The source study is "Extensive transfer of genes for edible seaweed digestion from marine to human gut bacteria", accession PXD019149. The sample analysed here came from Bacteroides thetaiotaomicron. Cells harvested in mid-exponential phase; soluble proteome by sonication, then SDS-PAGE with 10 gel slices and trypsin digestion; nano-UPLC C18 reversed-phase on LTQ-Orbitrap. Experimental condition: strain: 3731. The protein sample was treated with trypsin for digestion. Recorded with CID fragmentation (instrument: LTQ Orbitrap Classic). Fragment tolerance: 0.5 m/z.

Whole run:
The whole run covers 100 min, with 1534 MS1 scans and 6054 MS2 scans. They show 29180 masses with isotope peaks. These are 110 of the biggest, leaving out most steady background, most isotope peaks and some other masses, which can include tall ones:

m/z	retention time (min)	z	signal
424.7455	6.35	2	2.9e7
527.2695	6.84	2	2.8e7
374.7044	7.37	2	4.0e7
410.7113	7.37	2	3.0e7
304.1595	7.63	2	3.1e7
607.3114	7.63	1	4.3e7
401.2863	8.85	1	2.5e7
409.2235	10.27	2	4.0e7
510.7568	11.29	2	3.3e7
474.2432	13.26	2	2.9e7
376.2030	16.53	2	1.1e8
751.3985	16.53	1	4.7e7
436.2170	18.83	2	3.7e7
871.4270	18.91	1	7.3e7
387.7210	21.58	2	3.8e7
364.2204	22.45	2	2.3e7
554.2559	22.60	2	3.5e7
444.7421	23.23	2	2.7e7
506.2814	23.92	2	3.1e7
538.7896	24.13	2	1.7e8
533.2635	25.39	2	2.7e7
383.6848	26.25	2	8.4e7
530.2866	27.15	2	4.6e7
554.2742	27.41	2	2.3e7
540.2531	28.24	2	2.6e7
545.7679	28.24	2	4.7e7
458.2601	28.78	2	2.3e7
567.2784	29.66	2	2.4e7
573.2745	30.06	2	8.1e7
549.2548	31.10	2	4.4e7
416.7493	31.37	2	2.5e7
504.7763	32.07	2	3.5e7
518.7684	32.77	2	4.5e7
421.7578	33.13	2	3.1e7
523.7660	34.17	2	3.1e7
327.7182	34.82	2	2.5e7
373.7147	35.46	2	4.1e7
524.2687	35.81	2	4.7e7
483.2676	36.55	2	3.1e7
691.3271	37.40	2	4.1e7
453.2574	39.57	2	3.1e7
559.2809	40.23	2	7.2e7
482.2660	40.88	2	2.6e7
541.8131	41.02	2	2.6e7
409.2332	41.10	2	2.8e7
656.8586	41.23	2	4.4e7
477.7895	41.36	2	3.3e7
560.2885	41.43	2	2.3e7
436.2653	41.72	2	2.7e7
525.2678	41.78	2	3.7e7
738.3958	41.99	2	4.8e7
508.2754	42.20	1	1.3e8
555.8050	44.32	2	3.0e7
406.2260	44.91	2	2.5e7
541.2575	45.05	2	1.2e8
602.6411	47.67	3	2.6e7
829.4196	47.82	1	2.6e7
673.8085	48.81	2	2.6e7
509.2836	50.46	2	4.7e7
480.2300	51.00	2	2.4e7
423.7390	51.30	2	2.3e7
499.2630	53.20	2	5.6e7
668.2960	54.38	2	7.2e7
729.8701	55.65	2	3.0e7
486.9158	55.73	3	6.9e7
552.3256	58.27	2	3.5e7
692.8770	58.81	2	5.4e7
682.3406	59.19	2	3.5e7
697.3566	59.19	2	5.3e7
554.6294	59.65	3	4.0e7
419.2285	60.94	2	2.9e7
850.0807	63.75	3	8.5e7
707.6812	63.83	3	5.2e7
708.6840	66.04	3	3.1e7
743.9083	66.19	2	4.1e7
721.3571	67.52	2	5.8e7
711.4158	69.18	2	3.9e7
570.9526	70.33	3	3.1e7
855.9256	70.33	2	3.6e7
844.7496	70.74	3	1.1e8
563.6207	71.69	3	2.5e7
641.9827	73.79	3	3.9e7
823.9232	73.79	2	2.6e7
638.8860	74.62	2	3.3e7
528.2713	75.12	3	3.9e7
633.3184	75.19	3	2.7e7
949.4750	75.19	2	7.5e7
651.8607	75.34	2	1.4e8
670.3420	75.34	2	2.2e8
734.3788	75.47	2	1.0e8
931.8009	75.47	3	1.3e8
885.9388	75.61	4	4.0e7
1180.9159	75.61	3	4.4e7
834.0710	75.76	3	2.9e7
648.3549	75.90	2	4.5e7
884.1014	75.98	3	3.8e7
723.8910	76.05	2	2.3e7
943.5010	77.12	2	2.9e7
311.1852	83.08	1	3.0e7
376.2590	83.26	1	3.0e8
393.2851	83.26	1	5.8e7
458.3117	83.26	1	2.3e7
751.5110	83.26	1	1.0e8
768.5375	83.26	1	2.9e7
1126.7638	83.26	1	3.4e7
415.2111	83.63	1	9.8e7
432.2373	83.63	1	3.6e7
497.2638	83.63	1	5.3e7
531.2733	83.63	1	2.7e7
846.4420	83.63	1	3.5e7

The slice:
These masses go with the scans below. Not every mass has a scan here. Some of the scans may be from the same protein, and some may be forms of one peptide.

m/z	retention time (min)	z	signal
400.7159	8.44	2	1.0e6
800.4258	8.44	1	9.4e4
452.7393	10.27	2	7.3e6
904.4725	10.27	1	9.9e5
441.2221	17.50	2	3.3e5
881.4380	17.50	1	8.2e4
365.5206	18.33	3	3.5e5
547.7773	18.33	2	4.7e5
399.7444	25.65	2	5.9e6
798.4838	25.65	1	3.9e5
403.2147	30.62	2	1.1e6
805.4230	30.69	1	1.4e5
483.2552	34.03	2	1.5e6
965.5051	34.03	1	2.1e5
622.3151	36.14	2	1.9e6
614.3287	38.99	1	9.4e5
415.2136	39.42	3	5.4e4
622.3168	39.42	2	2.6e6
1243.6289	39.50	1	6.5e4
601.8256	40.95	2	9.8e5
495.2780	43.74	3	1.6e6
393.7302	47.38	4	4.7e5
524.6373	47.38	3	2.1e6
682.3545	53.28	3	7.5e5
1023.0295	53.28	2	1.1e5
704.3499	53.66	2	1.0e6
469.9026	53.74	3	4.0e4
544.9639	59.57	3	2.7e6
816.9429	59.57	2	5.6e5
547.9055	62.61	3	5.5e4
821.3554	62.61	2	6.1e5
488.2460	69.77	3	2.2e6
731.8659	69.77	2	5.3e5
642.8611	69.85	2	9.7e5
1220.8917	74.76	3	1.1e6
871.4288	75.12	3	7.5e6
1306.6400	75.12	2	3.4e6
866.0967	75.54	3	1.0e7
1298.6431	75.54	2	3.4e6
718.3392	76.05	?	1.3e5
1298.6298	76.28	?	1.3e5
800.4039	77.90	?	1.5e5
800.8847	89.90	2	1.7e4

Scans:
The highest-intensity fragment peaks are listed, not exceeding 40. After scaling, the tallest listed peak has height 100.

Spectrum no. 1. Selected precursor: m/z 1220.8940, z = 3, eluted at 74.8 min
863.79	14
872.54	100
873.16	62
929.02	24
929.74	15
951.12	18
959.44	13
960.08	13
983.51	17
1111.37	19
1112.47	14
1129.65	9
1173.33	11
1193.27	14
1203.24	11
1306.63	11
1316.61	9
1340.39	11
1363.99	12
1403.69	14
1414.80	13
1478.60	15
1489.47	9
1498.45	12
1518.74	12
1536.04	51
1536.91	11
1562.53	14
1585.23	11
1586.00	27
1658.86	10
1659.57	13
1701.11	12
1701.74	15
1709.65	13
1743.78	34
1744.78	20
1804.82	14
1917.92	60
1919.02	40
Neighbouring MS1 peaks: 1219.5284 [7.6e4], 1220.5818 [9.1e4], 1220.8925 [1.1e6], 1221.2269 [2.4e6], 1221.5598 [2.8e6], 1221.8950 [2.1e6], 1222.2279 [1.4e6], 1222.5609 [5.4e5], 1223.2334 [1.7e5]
Assignments: 983.51 = y9+ | 1112.47 = y10+ | 1316.61 = y12+ | 1403.69 = y13+ | 1518.74 = y14+ | 1743.78 = y16+ | 872.54 = y16++ | 929.02 = y17++ | 1111.37 = y20++ | 1363.99 = y24++ | 1478.60 = y26++ | 1536.04 = y27++ | 1585.23 = y28++ | 1658.86 = y29++ | 1709.65 = y30++ | 1804.82 = b15+ | 1917.92 = b16+ | 959.44 = b16++ | 1129.65 = b19++ | 1173.33 = b20++ | 1498.45 = b26++ | 1562.53 = b28++ | 1744.78 = y16+ M+1 | 1919.02 = b16+ M+1
Sequence: DQTFVDQTDNLYHLNLPQDSGFESTEGAYDLK (prob. 0.99)
Protein: RNA polymerase ECF-type sigma factor (BT_1197, Q8A8H0)

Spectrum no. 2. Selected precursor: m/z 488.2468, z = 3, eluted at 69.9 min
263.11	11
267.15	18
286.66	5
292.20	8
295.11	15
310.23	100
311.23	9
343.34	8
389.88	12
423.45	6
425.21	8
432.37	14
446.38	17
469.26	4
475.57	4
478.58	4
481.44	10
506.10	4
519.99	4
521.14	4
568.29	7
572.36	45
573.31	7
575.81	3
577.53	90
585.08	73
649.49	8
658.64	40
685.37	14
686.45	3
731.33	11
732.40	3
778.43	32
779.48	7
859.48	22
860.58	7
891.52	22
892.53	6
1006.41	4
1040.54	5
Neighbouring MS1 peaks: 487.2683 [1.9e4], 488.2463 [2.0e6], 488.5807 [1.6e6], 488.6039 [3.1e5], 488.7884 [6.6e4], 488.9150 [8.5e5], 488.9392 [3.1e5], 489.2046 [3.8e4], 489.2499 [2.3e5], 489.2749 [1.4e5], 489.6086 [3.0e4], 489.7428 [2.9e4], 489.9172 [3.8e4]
Assignments: 310.23 = y2+ | 425.21 = y3+ | 572.36 = y4+ | 286.66 = y4++ | 685.37 = y5+ | 343.34 = y5++ | 1040.54 = y8+ | 585.08 = y9++ | 658.64 = y10++ | 295.11 = b2+ | 778.43 = b6+ | 389.88 = b6++ | 891.52 = b7+ | 446.38 = b7++ | 519.99 = b8++ | 577.53 = b9++ | 292.20 = y2-H2O+ | 575.81 = y9-H2O++ | 568.29 = b9-H2O++ | 267.15 = a2+ | 573.31 = y4+ M+1 | 686.45 = y5+ M+1 | 779.48 = b6+ M+1 | 892.53 = b7+ M+1
Sequence: FFKPEEIFDYK (prob. 0.99)
Protein: nucleoside-diphosphate kinase (ndk, A0A0P0F5Q1)

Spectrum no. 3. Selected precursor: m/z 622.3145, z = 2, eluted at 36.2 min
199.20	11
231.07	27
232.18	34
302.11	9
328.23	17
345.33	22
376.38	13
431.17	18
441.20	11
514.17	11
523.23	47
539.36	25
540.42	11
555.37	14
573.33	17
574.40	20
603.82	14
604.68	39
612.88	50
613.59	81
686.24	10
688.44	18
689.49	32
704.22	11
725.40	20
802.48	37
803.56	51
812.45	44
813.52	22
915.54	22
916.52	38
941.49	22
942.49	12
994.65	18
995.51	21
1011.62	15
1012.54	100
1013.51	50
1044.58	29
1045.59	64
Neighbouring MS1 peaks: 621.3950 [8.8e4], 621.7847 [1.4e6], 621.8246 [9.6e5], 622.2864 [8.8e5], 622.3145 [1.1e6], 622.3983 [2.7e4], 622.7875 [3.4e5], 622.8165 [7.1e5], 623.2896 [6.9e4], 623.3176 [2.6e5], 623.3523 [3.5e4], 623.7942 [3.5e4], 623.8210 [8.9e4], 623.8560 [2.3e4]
Assignments: 232.18 = y2+ | 345.33 = y3+ | 573.33 = y5+ | 688.44 = y6+ | 803.56 = y7+ | 916.52 = y8+ | 1045.59 = y9+ | 523.23 = y9++ | 199.20 = b2+ | 328.23 = b3+ | 1012.54 = b9+ | 555.37 = y5-H2O+ | 539.36 = b5-NH3+ | 994.65 = b9-H2O+ | 995.51 = b9-NH3+ | 613.59 = precursor-H2O++ | 540.42 = b5-NH3+ M+1 | 1013.51 = b9+ M+1
Sequence: VVELN[+0.9840]DNNIGR (prob. 0.45) / VVELNDNN[+0.9840]IGR (prob. 0.25) / VVELNDN[+0.9840]NIGR (prob. 0.25)
Localization is not certain.
Protein: Alkyl hydroperoxide reductase C (BT_2812, Q8A3Z2)

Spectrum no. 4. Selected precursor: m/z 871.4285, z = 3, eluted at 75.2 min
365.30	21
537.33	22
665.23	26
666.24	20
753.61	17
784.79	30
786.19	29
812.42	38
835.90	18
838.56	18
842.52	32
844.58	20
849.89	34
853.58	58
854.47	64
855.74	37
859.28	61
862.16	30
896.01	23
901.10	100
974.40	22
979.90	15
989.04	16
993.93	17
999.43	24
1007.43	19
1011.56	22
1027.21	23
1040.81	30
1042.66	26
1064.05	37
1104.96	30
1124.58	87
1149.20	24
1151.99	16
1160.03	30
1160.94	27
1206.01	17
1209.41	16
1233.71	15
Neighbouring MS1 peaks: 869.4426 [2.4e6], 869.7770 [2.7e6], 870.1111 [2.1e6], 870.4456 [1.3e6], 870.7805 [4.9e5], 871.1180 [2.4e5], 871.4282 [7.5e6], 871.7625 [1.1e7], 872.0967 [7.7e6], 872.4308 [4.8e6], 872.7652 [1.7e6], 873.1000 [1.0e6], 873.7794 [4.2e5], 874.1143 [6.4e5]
Assignments: 365.30 = y3+ | 537.33 = y5+ | 665.23 = y6+ | 812.42 = y7+ | 1011.56 = y9+ | 786.19 = y14++ | 842.52 = y15++ | 1007.43 = y18++ | 1042.66 = b9+ | 901.10 = b16++ | 974.40 = b17++ | 1124.58 = b20++ | 1160.03 = b21++
Sequence: M[+15.9949]EPILNSQLPEFSVQAFQN[+0.9840]GAFK (prob. 0.85)
Protein: Alkyl hydroperoxide reductase C (BT_2812, Q8A3Z2)

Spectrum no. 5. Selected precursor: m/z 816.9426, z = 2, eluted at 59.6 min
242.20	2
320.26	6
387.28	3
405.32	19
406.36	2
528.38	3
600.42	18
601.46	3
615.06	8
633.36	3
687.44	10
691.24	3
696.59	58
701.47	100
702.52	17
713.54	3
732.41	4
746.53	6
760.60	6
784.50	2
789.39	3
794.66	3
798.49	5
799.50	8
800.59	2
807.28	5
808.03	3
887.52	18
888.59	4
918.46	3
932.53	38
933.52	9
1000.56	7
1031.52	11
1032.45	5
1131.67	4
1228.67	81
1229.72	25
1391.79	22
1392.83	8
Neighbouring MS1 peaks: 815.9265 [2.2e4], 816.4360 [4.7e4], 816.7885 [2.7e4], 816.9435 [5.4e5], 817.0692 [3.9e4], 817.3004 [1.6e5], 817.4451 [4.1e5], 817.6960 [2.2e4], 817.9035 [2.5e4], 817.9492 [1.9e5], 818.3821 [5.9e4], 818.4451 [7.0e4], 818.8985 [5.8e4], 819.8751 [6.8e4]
Assignments: 701.47 = y7+ | 887.52 = y9+ | 1000.56 = y10+ | 1131.67 = y11+ | 1228.67 = y12+ | 615.06 = y12++ | 1391.79 = y13+ | 696.59 = y13++ | 760.60 = y14++ | 242.20 = b2+ | 405.32 = b3+ | 633.36 = b5+ | 746.53 = b6+ | 932.53 = b8+ | 798.49 = y8-H2O+ | 687.44 = y13-H2O++ | 387.28 = b3-H2O+ | 406.36 = b3+ M+1 | 702.52 = y7+ M+1 | 888.59 = y9+ M+1 | 933.52 = b8+ M+1 | 1229.72 = y12+ M+1 | 1392.83 = y13+ M+1
Sequence: IKYPMLADPTGALSR (prob. 0.99)
Protein: Alkyl hydroperoxide reductase C (BT_2812, Q8A3Z2)

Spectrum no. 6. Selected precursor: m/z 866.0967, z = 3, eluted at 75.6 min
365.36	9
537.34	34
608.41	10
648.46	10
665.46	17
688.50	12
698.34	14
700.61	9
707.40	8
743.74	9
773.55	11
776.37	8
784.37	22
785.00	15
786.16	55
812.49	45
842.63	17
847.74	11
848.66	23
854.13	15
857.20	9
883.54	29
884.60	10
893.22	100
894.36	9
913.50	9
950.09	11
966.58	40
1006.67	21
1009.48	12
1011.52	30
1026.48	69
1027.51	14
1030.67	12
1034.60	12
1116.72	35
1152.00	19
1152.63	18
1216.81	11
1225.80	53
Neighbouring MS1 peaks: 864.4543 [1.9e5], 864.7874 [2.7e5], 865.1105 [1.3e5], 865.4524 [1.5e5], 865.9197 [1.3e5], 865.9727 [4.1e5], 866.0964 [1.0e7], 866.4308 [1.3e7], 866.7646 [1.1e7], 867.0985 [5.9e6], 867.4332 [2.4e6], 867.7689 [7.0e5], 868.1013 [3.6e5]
Against scan 4, the neutral mass is about 16.00 Da lighter. The peaks in common include scan 4's y3+, y5+, y6+, y7+, y9+, y14++ and y15++. Moved by the same mass, divided by the ion's charge: scan 4's b9+ to 1026.48, b16++ to 893.22, b17++ to 966.58, b20++ to 1116.72, b21++ to 1152.00.
Assignments: 365.36 = y3+ | 537.34 = y5+ | 665.46 = y6+ | 812.49 = y7+ | 883.54 = y8+ | 1011.52 = y9+ | 786.16 = y14++ | 842.63 = y15++ | 950.09 = y17++ | 698.34 = b6+ | 913.50 = b8+ | 1026.48 = b9+ | 700.61 = b12++ | 893.22 = b16++ | 966.58 = b17++ | 1030.67 = b18++ | 1116.72 = b20++ | 1152.00 = b21++ | 1225.80 = b22++ | 1009.48 = b9-NH3+ | 848.66 = b15-H2O++ | 1216.81 = b22-H2O++ | 884.60 = y8+ M+1 | 1027.51 = b9+ M+1
Sequence: MEPILNSQLPEFSVQAFQN[+0.9840]GAFK (prob. 0.95)
Protein: Alkyl hydroperoxide reductase C (BT_2812, Q8A3Z2)

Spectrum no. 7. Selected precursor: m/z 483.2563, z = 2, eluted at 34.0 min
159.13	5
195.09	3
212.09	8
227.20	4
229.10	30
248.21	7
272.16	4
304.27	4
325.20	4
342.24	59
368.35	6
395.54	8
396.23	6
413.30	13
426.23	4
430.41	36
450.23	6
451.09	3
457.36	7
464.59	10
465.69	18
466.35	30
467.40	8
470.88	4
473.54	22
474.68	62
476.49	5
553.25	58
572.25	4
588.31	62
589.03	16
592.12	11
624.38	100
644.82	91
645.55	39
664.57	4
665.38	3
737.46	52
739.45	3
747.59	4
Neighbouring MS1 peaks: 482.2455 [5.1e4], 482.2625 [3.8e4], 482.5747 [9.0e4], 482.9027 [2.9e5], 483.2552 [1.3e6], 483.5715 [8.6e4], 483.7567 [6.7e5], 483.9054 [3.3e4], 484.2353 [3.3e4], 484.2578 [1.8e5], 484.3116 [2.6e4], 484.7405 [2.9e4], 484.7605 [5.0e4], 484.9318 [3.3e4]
Assignments: 248.21 = y2+ | 553.25 = y5+ | 624.38 = y6+ | 737.46 = y7+ | 426.23 = y8++ | 229.10 = b2+ | 342.24 = b3+ | 413.30 = b4+ | 212.09 = b2-NH3+ | 325.20 = b3-NH3+ | 396.23 = b4-NH3+ | 474.68 = precursor-H2O++
Sequence: NNLAASFTK (prob. 0.99)
Protein: Antitoxin (BatF92_48010, A0A174WRP9)

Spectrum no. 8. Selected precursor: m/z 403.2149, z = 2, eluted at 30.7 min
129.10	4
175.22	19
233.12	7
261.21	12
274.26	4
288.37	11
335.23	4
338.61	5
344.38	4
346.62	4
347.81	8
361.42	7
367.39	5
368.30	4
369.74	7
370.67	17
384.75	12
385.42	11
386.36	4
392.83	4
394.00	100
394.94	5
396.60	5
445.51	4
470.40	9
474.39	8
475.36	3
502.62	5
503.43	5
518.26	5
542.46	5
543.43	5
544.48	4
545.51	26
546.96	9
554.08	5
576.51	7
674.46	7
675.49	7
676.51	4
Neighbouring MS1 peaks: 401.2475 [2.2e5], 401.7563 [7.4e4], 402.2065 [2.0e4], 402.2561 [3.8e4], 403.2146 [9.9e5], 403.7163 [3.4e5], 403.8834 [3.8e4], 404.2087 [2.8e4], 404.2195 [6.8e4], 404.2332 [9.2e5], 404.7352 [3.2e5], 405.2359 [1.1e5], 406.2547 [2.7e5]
Assignments: 175.22 = y1+ | 274.26 = y2+ | 361.42 = y3+ | 474.39 = y4+ | 545.51 = y5+ | 674.46 = y6+ | 261.21 = b2+ | 344.38 = y3-NH3+ | 233.12 = a2+ | 394.00 = precursor-H2O++ | 475.36 = y4+ M+1
Sequence: MEALSVR (prob. 0.99)
Protein: Antitoxin (BatF92_48010, A0A174WRP9)

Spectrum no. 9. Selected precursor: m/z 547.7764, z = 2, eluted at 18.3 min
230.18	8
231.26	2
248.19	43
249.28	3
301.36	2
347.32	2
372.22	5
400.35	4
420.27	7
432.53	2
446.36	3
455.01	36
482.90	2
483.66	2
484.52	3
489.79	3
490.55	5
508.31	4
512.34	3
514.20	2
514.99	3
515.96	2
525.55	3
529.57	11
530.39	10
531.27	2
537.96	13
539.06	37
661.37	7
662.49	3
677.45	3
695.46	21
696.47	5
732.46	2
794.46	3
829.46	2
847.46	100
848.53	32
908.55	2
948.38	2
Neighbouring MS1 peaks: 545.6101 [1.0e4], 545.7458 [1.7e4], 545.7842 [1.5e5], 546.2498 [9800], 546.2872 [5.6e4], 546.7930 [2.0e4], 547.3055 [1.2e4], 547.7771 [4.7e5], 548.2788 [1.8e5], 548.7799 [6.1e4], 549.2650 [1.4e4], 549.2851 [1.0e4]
Assignments: 248.19 = y2+ | 420.27 = y4+ | 695.46 = y6+ | 794.46 = y7+ | 908.55 = y8+ | 455.01 = y8++ | 512.34 = y9++ | 400.35 = b4+ | 732.46 = b7+ | 847.46 = b8+ | 948.38 = b9+ | 230.18 = y2-H2O+ | 677.45 = y6-H2O+ | 829.46 = b8-H2O+ | 372.22 = a4+ | 539.06 = precursor-H2O++ | 696.47 = y6+ M+1 | 848.53 = b8+ M+1
Sequence: ADNVFKGDTK (prob. 0.99)
Protein: Uncharacterized protein (ERS852557_04794, A0A174WH80)

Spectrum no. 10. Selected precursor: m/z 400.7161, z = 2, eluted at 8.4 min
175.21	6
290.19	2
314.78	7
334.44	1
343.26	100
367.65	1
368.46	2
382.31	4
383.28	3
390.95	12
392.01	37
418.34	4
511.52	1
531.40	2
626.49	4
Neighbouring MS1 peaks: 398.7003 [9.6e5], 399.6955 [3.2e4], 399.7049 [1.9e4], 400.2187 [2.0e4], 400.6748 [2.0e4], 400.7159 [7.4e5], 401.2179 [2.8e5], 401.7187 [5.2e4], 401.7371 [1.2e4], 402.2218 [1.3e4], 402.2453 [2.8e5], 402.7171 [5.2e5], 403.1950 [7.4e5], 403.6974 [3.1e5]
Assignments: 175.21 = y1+ | 290.19 = y2+ | 418.34 = y3+ | 314.78 = y5++ | 343.26 = y6++ | 383.28 = b4+ | 626.49 = b6+ | 392.01 = precursor-H2O++
Sequence: DGPIKDR (prob. 0.99)
Protein: Uncharacterized protein (ERS852557_04794, A0A174WH80)

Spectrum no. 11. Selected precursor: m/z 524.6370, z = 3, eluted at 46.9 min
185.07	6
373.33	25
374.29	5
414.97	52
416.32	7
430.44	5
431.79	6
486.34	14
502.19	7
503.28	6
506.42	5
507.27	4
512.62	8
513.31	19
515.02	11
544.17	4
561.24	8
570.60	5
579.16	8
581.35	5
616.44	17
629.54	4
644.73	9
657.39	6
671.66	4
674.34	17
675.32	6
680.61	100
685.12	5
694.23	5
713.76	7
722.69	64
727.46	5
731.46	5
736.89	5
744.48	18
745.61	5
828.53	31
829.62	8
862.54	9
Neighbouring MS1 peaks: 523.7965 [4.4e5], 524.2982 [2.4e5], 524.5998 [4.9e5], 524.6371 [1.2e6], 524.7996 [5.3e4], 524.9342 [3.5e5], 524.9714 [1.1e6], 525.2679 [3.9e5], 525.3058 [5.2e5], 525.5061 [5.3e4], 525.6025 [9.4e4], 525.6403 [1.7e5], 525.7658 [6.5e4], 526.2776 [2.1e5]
Assignments: 416.32 = y4+ | 731.46 = y7+ | 828.53 = y8+ | 414.97 = y8++ | 629.54 = y12++ | 722.69 = y14++ | 616.44 = b6+ | 744.48 = b7+ | 513.31 = y5-H2O+ | 486.34 = b5-NH3+ | 727.46 = b7-NH3+ | 512.62 = b10-H2O++ | 745.61 = b7+ M+1 | 829.62 = y8+ M+1
Sequence: KGESTLKPSIDLVGK (prob. 0.99)
Protein: Alkyl hydroperoxide reductase C (BT_2812, Q8A3Z2)

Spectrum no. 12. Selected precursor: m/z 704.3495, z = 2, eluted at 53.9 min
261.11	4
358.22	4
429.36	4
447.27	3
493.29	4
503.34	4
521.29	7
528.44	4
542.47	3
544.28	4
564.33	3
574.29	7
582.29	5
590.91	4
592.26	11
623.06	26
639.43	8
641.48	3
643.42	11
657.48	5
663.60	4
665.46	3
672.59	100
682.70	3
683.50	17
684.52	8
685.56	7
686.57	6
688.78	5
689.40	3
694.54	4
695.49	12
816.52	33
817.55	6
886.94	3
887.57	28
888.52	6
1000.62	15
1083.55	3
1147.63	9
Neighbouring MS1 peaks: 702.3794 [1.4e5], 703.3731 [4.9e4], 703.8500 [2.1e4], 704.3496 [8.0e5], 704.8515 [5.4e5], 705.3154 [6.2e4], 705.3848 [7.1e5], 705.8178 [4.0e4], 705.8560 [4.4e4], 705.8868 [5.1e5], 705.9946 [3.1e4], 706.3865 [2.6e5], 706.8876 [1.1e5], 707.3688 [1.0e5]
Relative to scan 5, this peptide measures about 225.19 Da lighter. Recurring here: scan 5's y9+ and y10+. Shifted by that mass: scan 5's b6+ to 521.29 (b4+ here).
Assignments: 816.52 = y8+ | 887.57 = y9+ | 1000.62 = y10+ | 1147.63 = y11+ | 623.06 = y12++ | 261.11 = b2+ | 521.29 = b4+ | 592.26 = b5+ | 358.22 = y3-NH3+ | 429.36 = y4-NH3+ | 683.50 = y7-H2O+ | 574.29 = b5-H2O+ | 689.40 = b6-H2O+ | 493.29 = a4+ | 564.33 = a5+ | 695.49 = precursor-H2O++ | 684.52 = y7-H2O+ M+1 | 817.55 = y8+ M+1 | 888.52 = y9+ M+1
Sequence: YPM[+15.9949]LADPTGALSR (prob. 0.99)
Protein: Alkyl hydroperoxide reductase C (BT_2812, Q8A3Z2)

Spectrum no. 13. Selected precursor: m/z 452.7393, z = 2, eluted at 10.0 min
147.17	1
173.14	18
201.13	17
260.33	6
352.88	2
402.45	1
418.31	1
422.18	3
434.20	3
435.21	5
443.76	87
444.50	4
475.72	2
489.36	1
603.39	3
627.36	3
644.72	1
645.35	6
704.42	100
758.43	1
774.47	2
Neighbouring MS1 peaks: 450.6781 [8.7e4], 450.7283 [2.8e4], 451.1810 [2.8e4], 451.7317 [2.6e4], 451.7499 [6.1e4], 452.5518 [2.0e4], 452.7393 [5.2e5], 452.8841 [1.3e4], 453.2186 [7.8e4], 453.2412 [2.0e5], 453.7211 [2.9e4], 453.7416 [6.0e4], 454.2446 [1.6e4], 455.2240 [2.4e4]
Assignments: 147.17 = y1+ | 260.33 = y2+ | 603.39 = y5+ | 704.42 = y6+ | 352.88 = y6++ | 201.13 = b2+ | 645.35 = b6+ | 758.43 = b7+ | 627.36 = b6-H2O+ | 173.14 = a2+ | 443.76 = precursor-H2O++
Sequence: TVTNNDLK (prob. 0.99)
Protein: Alkyl hydroperoxide reductase C (BT_2812, Q8A3Z2)

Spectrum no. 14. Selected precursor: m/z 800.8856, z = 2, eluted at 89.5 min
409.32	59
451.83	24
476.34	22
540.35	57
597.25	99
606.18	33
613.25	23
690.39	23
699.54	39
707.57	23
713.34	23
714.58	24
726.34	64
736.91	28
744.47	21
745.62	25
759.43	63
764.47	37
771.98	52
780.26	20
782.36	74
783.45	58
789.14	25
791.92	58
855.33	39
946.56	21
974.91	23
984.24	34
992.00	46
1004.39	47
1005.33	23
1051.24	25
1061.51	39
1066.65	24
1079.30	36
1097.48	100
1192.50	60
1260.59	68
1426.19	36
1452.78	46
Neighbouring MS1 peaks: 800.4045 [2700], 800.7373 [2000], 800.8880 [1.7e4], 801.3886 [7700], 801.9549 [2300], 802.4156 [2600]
Assignments: 409.32 = y3+ | 540.35 = y4+ | 597.25 = y5+ | 726.34 = y6+ | 855.33 = y7+ | 984.24 = y8+ | 1097.48 = y9+ | 1260.59 = y10+ | 1004.39 = b9+ | 1061.51 = b10+ | 1192.50 = b11+ | 476.34 = a5+ | 791.92 = precursor-H2O++ | 1005.33 = b9+ M+1
Sequence: ALGVYIEEEGMAYR (prob. 0.99)
Protein: Alkyl hydroperoxide reductase C (BT_2812, Q8A3Z2)

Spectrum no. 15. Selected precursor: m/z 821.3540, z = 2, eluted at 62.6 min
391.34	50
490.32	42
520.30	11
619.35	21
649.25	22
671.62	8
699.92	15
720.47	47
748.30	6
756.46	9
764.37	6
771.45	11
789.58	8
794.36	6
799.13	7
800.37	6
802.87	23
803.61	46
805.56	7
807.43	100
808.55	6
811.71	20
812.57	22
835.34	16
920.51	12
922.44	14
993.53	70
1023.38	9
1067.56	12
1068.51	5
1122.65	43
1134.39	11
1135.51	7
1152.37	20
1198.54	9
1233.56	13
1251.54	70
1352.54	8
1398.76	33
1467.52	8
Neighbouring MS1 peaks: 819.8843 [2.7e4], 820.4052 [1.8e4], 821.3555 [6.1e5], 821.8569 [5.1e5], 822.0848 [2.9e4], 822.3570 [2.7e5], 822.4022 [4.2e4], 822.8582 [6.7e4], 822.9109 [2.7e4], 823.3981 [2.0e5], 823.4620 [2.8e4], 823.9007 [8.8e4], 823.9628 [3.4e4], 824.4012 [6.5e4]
Assignments: 490.32 = y4+ | 619.35 = y5+ | 720.47 = y6+ | 807.43 = y7+ | 993.53 = y8+ | 1122.65 = y9+ | 1398.76 = y11+ | 699.92 = y11++ | 764.37 = y12++ | 520.30 = b4+ | 649.25 = b5+ | 835.34 = b6+ | 922.44 = b7+ | 1023.38 = b8+ | 1152.37 = b9+ | 1352.54 = b11+ | 1467.52 = b12+ | 789.58 = y7-H2O+ | 1134.39 = b9-H2O+ | 391.34 = y3+ or b3+ | 1233.56 = b10-H2O+ or y10-H2O+ | 1251.54 = y10+ or b10+ | 812.57 = precursor-H2O++ | 808.55 = y7+ M+1
Sequence: NEFEEWSTEVTDR (prob. 0.99)
Protein: Uncharacterized protein (ERS852557_04794, A0A174WH80)

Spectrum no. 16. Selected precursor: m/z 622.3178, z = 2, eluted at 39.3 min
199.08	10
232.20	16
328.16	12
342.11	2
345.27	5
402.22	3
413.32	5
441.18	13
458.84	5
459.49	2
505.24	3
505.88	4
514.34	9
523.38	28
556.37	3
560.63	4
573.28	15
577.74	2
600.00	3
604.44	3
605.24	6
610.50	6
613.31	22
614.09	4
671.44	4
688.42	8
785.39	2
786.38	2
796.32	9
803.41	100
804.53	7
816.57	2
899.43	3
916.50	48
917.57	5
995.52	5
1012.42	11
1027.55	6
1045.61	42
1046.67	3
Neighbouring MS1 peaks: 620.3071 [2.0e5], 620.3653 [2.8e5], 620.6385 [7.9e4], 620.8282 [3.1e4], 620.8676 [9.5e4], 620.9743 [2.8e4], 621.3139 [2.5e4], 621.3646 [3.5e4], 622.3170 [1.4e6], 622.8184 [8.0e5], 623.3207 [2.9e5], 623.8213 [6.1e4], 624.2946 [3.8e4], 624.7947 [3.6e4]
Assignments: 232.20 = y2+ | 345.27 = y3+ | 573.28 = y5+ | 688.42 = y6+ | 803.41 = y7+ | 402.22 = y7++ | 916.50 = y8+ | 458.84 = y8++ | 1045.61 = y9+ | 523.38 = y9++ | 199.08 = b2+ | 328.16 = b3+ | 1012.42 = b9+ | 786.38 = y7-NH3+ | 1027.55 = y9-H2O+ | 514.34 = y9-H2O++ | 995.52 = b9-NH3+ | 413.32 = a4+ | 441.18 = b4+ or y4-H2O+ | 613.31 = precursor-H2O++ | 804.53 = y7+ M+1 | 917.57 = y8+ M+1 | 1046.67 = y9+ M+1
Sequence: VVELN[+0.9840]DNNIGR (prob. 0.99)
Protein: Alkyl hydroperoxide reductase C (BT_2812, Q8A3Z2)

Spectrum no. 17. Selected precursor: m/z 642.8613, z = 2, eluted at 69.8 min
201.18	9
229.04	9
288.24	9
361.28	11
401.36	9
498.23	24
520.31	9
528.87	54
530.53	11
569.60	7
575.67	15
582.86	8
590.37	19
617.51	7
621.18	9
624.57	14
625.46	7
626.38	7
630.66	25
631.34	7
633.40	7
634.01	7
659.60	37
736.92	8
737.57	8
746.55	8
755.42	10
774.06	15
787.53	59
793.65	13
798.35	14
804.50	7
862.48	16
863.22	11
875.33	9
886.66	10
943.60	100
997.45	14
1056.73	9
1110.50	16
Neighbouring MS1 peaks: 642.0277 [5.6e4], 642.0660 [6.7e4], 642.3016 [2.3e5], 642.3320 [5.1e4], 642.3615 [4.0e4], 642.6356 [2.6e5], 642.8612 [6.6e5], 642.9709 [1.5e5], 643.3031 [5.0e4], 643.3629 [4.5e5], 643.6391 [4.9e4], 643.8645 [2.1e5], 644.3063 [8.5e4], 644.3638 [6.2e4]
Assignments: 288.24 = y2+ | 401.36 = y3+ | 530.53 = y4+ | 659.60 = y5+ | 787.53 = y6+ | 886.66 = y7+ | 943.60 = y8+ | 1056.73 = y9+ | 528.87 = y9++ | 229.04 = b2+ | 498.23 = b5+ | 626.38 = b6+ | 755.42 = b7+ | 997.45 = b9+ | 1110.50 = b10+ | 737.57 = b7-H2O+ | 201.18 = a2+ | 634.01 = precursor-H2O++
Sequence: DLIGVQEELLR (prob. 0.99)
Protein: RNA polymerase ECF-type sigma factor (BT_1197, Q8A8H0)

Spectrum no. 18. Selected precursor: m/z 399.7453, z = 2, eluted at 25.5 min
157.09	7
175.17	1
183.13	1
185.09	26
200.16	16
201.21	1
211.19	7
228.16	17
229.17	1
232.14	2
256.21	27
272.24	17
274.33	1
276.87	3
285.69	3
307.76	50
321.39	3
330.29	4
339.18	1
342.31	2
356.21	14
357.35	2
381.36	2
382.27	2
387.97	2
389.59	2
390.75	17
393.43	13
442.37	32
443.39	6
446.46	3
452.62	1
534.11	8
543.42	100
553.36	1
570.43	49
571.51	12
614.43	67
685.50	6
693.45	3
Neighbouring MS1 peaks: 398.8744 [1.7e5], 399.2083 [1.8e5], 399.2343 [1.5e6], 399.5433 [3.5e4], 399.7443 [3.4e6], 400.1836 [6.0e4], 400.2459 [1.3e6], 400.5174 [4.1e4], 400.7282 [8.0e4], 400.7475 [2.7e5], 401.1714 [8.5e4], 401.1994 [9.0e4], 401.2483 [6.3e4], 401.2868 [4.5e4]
Assignments: 175.17 = y1+ | 446.46 = y4+ | 543.42 = y5+ | 272.24 = y5++ | 614.43 = y6+ | 307.76 = y6++ | 685.50 = y7+ | 185.09 = b2+ | 256.21 = b3+ | 228.16 = a3+ | 390.75 = precursor-H2O++
Sequence: LAAPGTIR (prob. 0.99)
Protein: nucleoside-diphosphate kinase (ndk, A0A0P0F5Q1)

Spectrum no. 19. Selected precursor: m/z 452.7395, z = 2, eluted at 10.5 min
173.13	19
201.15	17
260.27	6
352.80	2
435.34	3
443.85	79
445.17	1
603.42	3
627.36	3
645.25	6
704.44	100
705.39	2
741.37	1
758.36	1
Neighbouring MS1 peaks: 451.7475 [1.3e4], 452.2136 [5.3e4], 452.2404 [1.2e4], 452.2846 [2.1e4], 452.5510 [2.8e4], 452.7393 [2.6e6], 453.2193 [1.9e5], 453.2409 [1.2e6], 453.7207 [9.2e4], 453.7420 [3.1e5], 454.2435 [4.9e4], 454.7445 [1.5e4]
Same precursor as scan 13 and at about the same time. Recurring here: that scan's b2+, b6+, b7+, y2+, y5+ and y6+.
Assignments: 260.27 = y2+ | 603.42 = y5+ | 704.44 = y6+ | 201.15 = b2+ | 645.25 = b6+ | 758.36 = b7+ | 627.36 = b6-H2O+ | 741.37 = b7-NH3+ | 173.13 = a2+ | 443.85 = precursor-H2O++ | 705.39 = y6+ M+1
Sequence: TVTNNDLK (prob. 0.99)
Protein: Alkyl hydroperoxide reductase C (BT_2812, Q8A3Z2)

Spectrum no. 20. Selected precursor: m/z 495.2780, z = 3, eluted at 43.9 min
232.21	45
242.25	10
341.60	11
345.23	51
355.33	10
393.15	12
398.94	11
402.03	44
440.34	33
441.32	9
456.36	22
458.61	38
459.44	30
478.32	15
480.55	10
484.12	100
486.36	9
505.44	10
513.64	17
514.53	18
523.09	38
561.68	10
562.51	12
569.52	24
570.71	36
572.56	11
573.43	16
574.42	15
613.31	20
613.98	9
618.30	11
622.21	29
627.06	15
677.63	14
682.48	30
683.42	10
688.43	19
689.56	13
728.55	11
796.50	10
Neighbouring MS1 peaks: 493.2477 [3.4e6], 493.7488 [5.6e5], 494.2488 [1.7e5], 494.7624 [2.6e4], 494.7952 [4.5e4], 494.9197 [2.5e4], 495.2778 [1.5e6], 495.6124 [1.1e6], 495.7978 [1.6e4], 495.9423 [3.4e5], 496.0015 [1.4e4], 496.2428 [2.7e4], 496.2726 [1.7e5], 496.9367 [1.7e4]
Against scan 16, this peptide measures about 240.19 Da heavier. Shared peaks include that scan's y2+, y3+, y5+, y6+, y7++, y8++ and y9++.
Assignments: 232.21 = y2+ | 345.23 = y3+ | 573.43 = y5+ | 688.43 = y6+ | 402.03 = y7++ | 458.61 = y8++ | 523.09 = y9++ | 572.56 = y10++ | 622.21 = y11++ | 242.25 = b2+ | 440.34 = b4+ | 569.52 = b5+ | 682.48 = b6+ | 796.50 = b7+ | 398.94 = b7++ | 456.36 = b8++ | 513.64 = b9++ | 570.71 = b10++ | 627.06 = b11++ | 441.32 = b4+ M+1 | 683.42 = b6+ M+1
Sequence: IKVVELNDNNIGR (prob. 0.99)
Protein: Alkyl hydroperoxide reductase C (BT_2812, Q8A3Z2)

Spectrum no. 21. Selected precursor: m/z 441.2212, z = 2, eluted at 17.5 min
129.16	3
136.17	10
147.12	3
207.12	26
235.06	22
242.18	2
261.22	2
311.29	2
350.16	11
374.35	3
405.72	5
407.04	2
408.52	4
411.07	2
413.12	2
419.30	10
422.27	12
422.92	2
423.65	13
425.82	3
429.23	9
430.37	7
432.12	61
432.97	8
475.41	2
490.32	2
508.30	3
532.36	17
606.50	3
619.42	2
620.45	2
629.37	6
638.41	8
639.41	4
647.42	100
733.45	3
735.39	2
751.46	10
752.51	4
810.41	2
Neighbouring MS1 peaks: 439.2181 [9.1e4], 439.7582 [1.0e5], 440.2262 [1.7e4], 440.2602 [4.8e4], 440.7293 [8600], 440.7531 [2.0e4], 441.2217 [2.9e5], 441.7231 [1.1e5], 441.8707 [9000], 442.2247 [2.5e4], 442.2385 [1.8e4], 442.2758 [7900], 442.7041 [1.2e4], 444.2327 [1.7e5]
Assignments: 147.12 = y1+ | 261.22 = y2+ | 374.35 = y3+ | 475.41 = y4+ | 532.36 = y5+ | 647.42 = y6+ | 810.41 = y7+ | 405.72 = y7++ | 235.06 = b2+ | 350.16 = b3+ | 508.30 = b5+ | 735.39 = b7+ | 129.16 = y1-H2O+ | 629.37 = y6-H2O+ | 207.12 = a2+ | 432.12 = precursor-H2O++ | 136.17 = immonium Y
Sequence: AYDGTLNK (prob. 0.99)
Protein: Small ribosomal subunit protein bS1 (rpsA, A0A0P0FHF9)

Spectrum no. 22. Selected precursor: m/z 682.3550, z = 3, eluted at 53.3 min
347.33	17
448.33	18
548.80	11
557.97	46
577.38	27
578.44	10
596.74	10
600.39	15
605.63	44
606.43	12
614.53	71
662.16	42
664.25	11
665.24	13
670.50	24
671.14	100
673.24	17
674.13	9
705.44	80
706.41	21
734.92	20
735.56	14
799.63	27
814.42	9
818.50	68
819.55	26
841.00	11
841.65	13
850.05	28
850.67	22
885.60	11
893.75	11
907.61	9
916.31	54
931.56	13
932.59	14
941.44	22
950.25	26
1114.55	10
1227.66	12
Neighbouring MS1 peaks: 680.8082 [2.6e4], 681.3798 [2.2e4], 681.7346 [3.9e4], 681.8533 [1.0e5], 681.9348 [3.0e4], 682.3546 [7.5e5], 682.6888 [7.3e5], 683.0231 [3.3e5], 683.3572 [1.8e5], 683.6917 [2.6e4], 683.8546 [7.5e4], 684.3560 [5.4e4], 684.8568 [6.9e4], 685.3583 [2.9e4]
Assignments: 347.33 = y3+ | 448.33 = y4+ | 577.38 = y5+ | 705.44 = y6+ | 818.50 = y7+ | 931.56 = y8+ | 916.31 = y16++ | 814.42 = b7+ | 885.60 = b8+ | 1114.55 = b10+ | 557.97 = b10++ | 1227.66 = b11+ | 614.53 = b11++ | 671.14 = b12++ | 734.92 = b13++ | 799.63 = b14++ | 850.05 = b15++ | 893.75 = b16++ | 950.25 = b17++ | 548.80 = b10-H2O++ | 662.16 = b12-H2O++ | 841.00 = b15-H2O++ | 578.44 = y5+ M+1 | 706.41 = y6+ M+1 | 819.55 = y7+ M+1
Sequence: LTANREEANDLLQETSLK (prob. 0.99)
Protein: RNA polymerase ECF-type sigma factor (BT_1197, Q8A8H0)

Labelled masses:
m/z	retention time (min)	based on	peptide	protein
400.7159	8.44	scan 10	DGPIKDR	Uncharacterized protein (A0A174WH80)
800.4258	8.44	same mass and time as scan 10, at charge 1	DGPIKDR	Uncharacterized protein (A0A174WH80)
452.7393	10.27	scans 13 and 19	TVTNNDLK	Alkyl hydroperoxide reductase C (Q8A3Z2)
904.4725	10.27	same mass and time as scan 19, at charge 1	TVTNNDLK	Alkyl hydroperoxide reductase C (Q8A3Z2)
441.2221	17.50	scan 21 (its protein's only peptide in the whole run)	AYDGTLNK	rpsA (rests on one peptide)
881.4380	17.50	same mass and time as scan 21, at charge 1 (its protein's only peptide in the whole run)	AYDGTLNK	rpsA (rests on one peptide)
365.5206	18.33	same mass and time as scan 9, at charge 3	ADNVFKGDTK	Uncharacterized protein (A0A174WH80)
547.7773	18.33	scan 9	ADNVFKGDTK	Uncharacterized protein (A0A174WH80)
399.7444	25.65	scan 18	LAAPGTIR	ndk
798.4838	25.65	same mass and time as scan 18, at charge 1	LAAPGTIR	ndk
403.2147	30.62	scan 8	MEALSVR	Antitoxin (A0A174WRP9)
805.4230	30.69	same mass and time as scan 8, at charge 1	MEALSVR	Antitoxin (A0A174WRP9)
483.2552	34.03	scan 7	NNLAASFTK	Antitoxin (A0A174WRP9)
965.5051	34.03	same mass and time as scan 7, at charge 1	NNLAASFTK	Antitoxin (A0A174WRP9)
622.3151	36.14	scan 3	VVELN[+0.9840]DNNIGR (site uncertain)	Alkyl hydroperoxide reductase C (Q8A3Z2)
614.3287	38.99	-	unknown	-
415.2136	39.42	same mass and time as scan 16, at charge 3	VVELN[+0.9840]DNNIGR	Alkyl hydroperoxide reductase C (Q8A3Z2)
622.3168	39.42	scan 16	VVELN[+0.9840]DNNIGR	Alkyl hydroperoxide reductase C (Q8A3Z2)
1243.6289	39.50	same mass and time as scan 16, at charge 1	VVELN[+0.9840]DNNIGR	Alkyl hydroperoxide reductase C (Q8A3Z2)
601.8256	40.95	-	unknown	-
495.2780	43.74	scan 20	IKVVELNDNNIGR	Alkyl hydroperoxide reductase C (Q8A3Z2)
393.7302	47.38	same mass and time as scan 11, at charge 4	KGESTLKPSIDLVGK	Alkyl hydroperoxide reductase C (Q8A3Z2)
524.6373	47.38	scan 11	KGESTLKPSIDLVGK	Alkyl hydroperoxide reductase C (Q8A3Z2)
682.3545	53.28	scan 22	LTANREEANDLLQETSLK	RNA polymerase ECF-type sigma factor (Q8A8H0)
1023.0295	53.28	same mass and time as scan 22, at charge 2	LTANREEANDLLQETSLK	RNA polymerase ECF-type sigma factor (Q8A8H0)
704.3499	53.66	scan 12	YPM[+15.9949]LADPTGALSR	Alkyl hydroperoxide reductase C (Q8A3Z2)
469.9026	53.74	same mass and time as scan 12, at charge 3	YPM[+15.9949]LADPTGALSR	Alkyl hydroperoxide reductase C (Q8A3Z2)
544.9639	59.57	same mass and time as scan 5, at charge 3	IKYPMLADPTGALSR	Alkyl hydroperoxide reductase C (Q8A3Z2)
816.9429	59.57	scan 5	IKYPMLADPTGALSR	Alkyl hydroperoxide reductase C (Q8A3Z2)
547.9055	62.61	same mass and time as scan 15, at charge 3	NEFEEWSTEVTDR	Uncharacterized protein (A0A174WH80)
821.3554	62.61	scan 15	NEFEEWSTEVTDR	Uncharacterized protein (A0A174WH80)
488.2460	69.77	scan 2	FFKPEEIFDYK	ndk
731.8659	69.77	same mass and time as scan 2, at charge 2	FFKPEEIFDYK	ndk
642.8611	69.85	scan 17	DLIGVQEELLR	RNA polymerase ECF-type sigma factor (Q8A8H0)
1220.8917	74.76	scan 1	DQTFVDQTDNLYHLNLPQDSGFESTEGAYDLK	RNA polymerase ECF-type sigma factor (Q8A8H0)
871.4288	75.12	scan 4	M[+15.9949]EPILNSQLPEFSVQAFQN[+0.9840]GAFK	Alkyl hydroperoxide reductase C (Q8A3Z2)
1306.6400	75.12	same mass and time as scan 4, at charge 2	M[+15.9949]EPILNSQLPEFSVQAFQN[+0.9840]GAFK	Alkyl hydroperoxide reductase C (Q8A3Z2)
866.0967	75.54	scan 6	MEPILNSQLPEFSVQAFQN[+0.9840]GAFK	Alkyl hydroperoxide reductase C (Q8A3Z2)
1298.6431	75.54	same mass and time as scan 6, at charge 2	MEPILNSQLPEFSVQAFQN[+0.9840]GAFK	Alkyl hydroperoxide reductase C (Q8A3Z2)
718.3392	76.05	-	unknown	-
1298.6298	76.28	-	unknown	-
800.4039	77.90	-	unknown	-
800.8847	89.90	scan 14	ALGVYIEEEGMAYR	Alkyl hydroperoxide reductase C (Q8A3Z2)

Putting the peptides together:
- Scans 1, 17 and 22: 3 peptides of RNA polymerase ECF-type sigma factor (BT_1197, Q8A8H0). These scans cover residues 9-19, 24-41 and 77-108 of its 167 residues.
- Scans 2 and 18: 2 peptides of nucleoside-diphosphate kinase (ndk, A0A0P0F5Q1). These scans cover residues 96-103 and 131-141 of its 154 residues.
- Scans 3, 4, 5, 6, 11, 12, 13, 14, 16, 19 and 20: 8 peptides of Alkyl hydroperoxide reductase C (BT_2812, Q8A3Z2). These scans cover residues 1-31, 93-121, 132-144 and 173-187 of its 188 residues.
- Scans 7 and 8: 2 peptides of Antitoxin (BatF92_48010, A0A174WRP9). These scans cover residues 1-7 and 11-19 of its 83 residues.
- Scans 9, 10 and 15: 3 peptides of Uncharacterized protein (ERS852557_04794, A0A174WH80). These scans cover residues 25-54 of its 70 residues.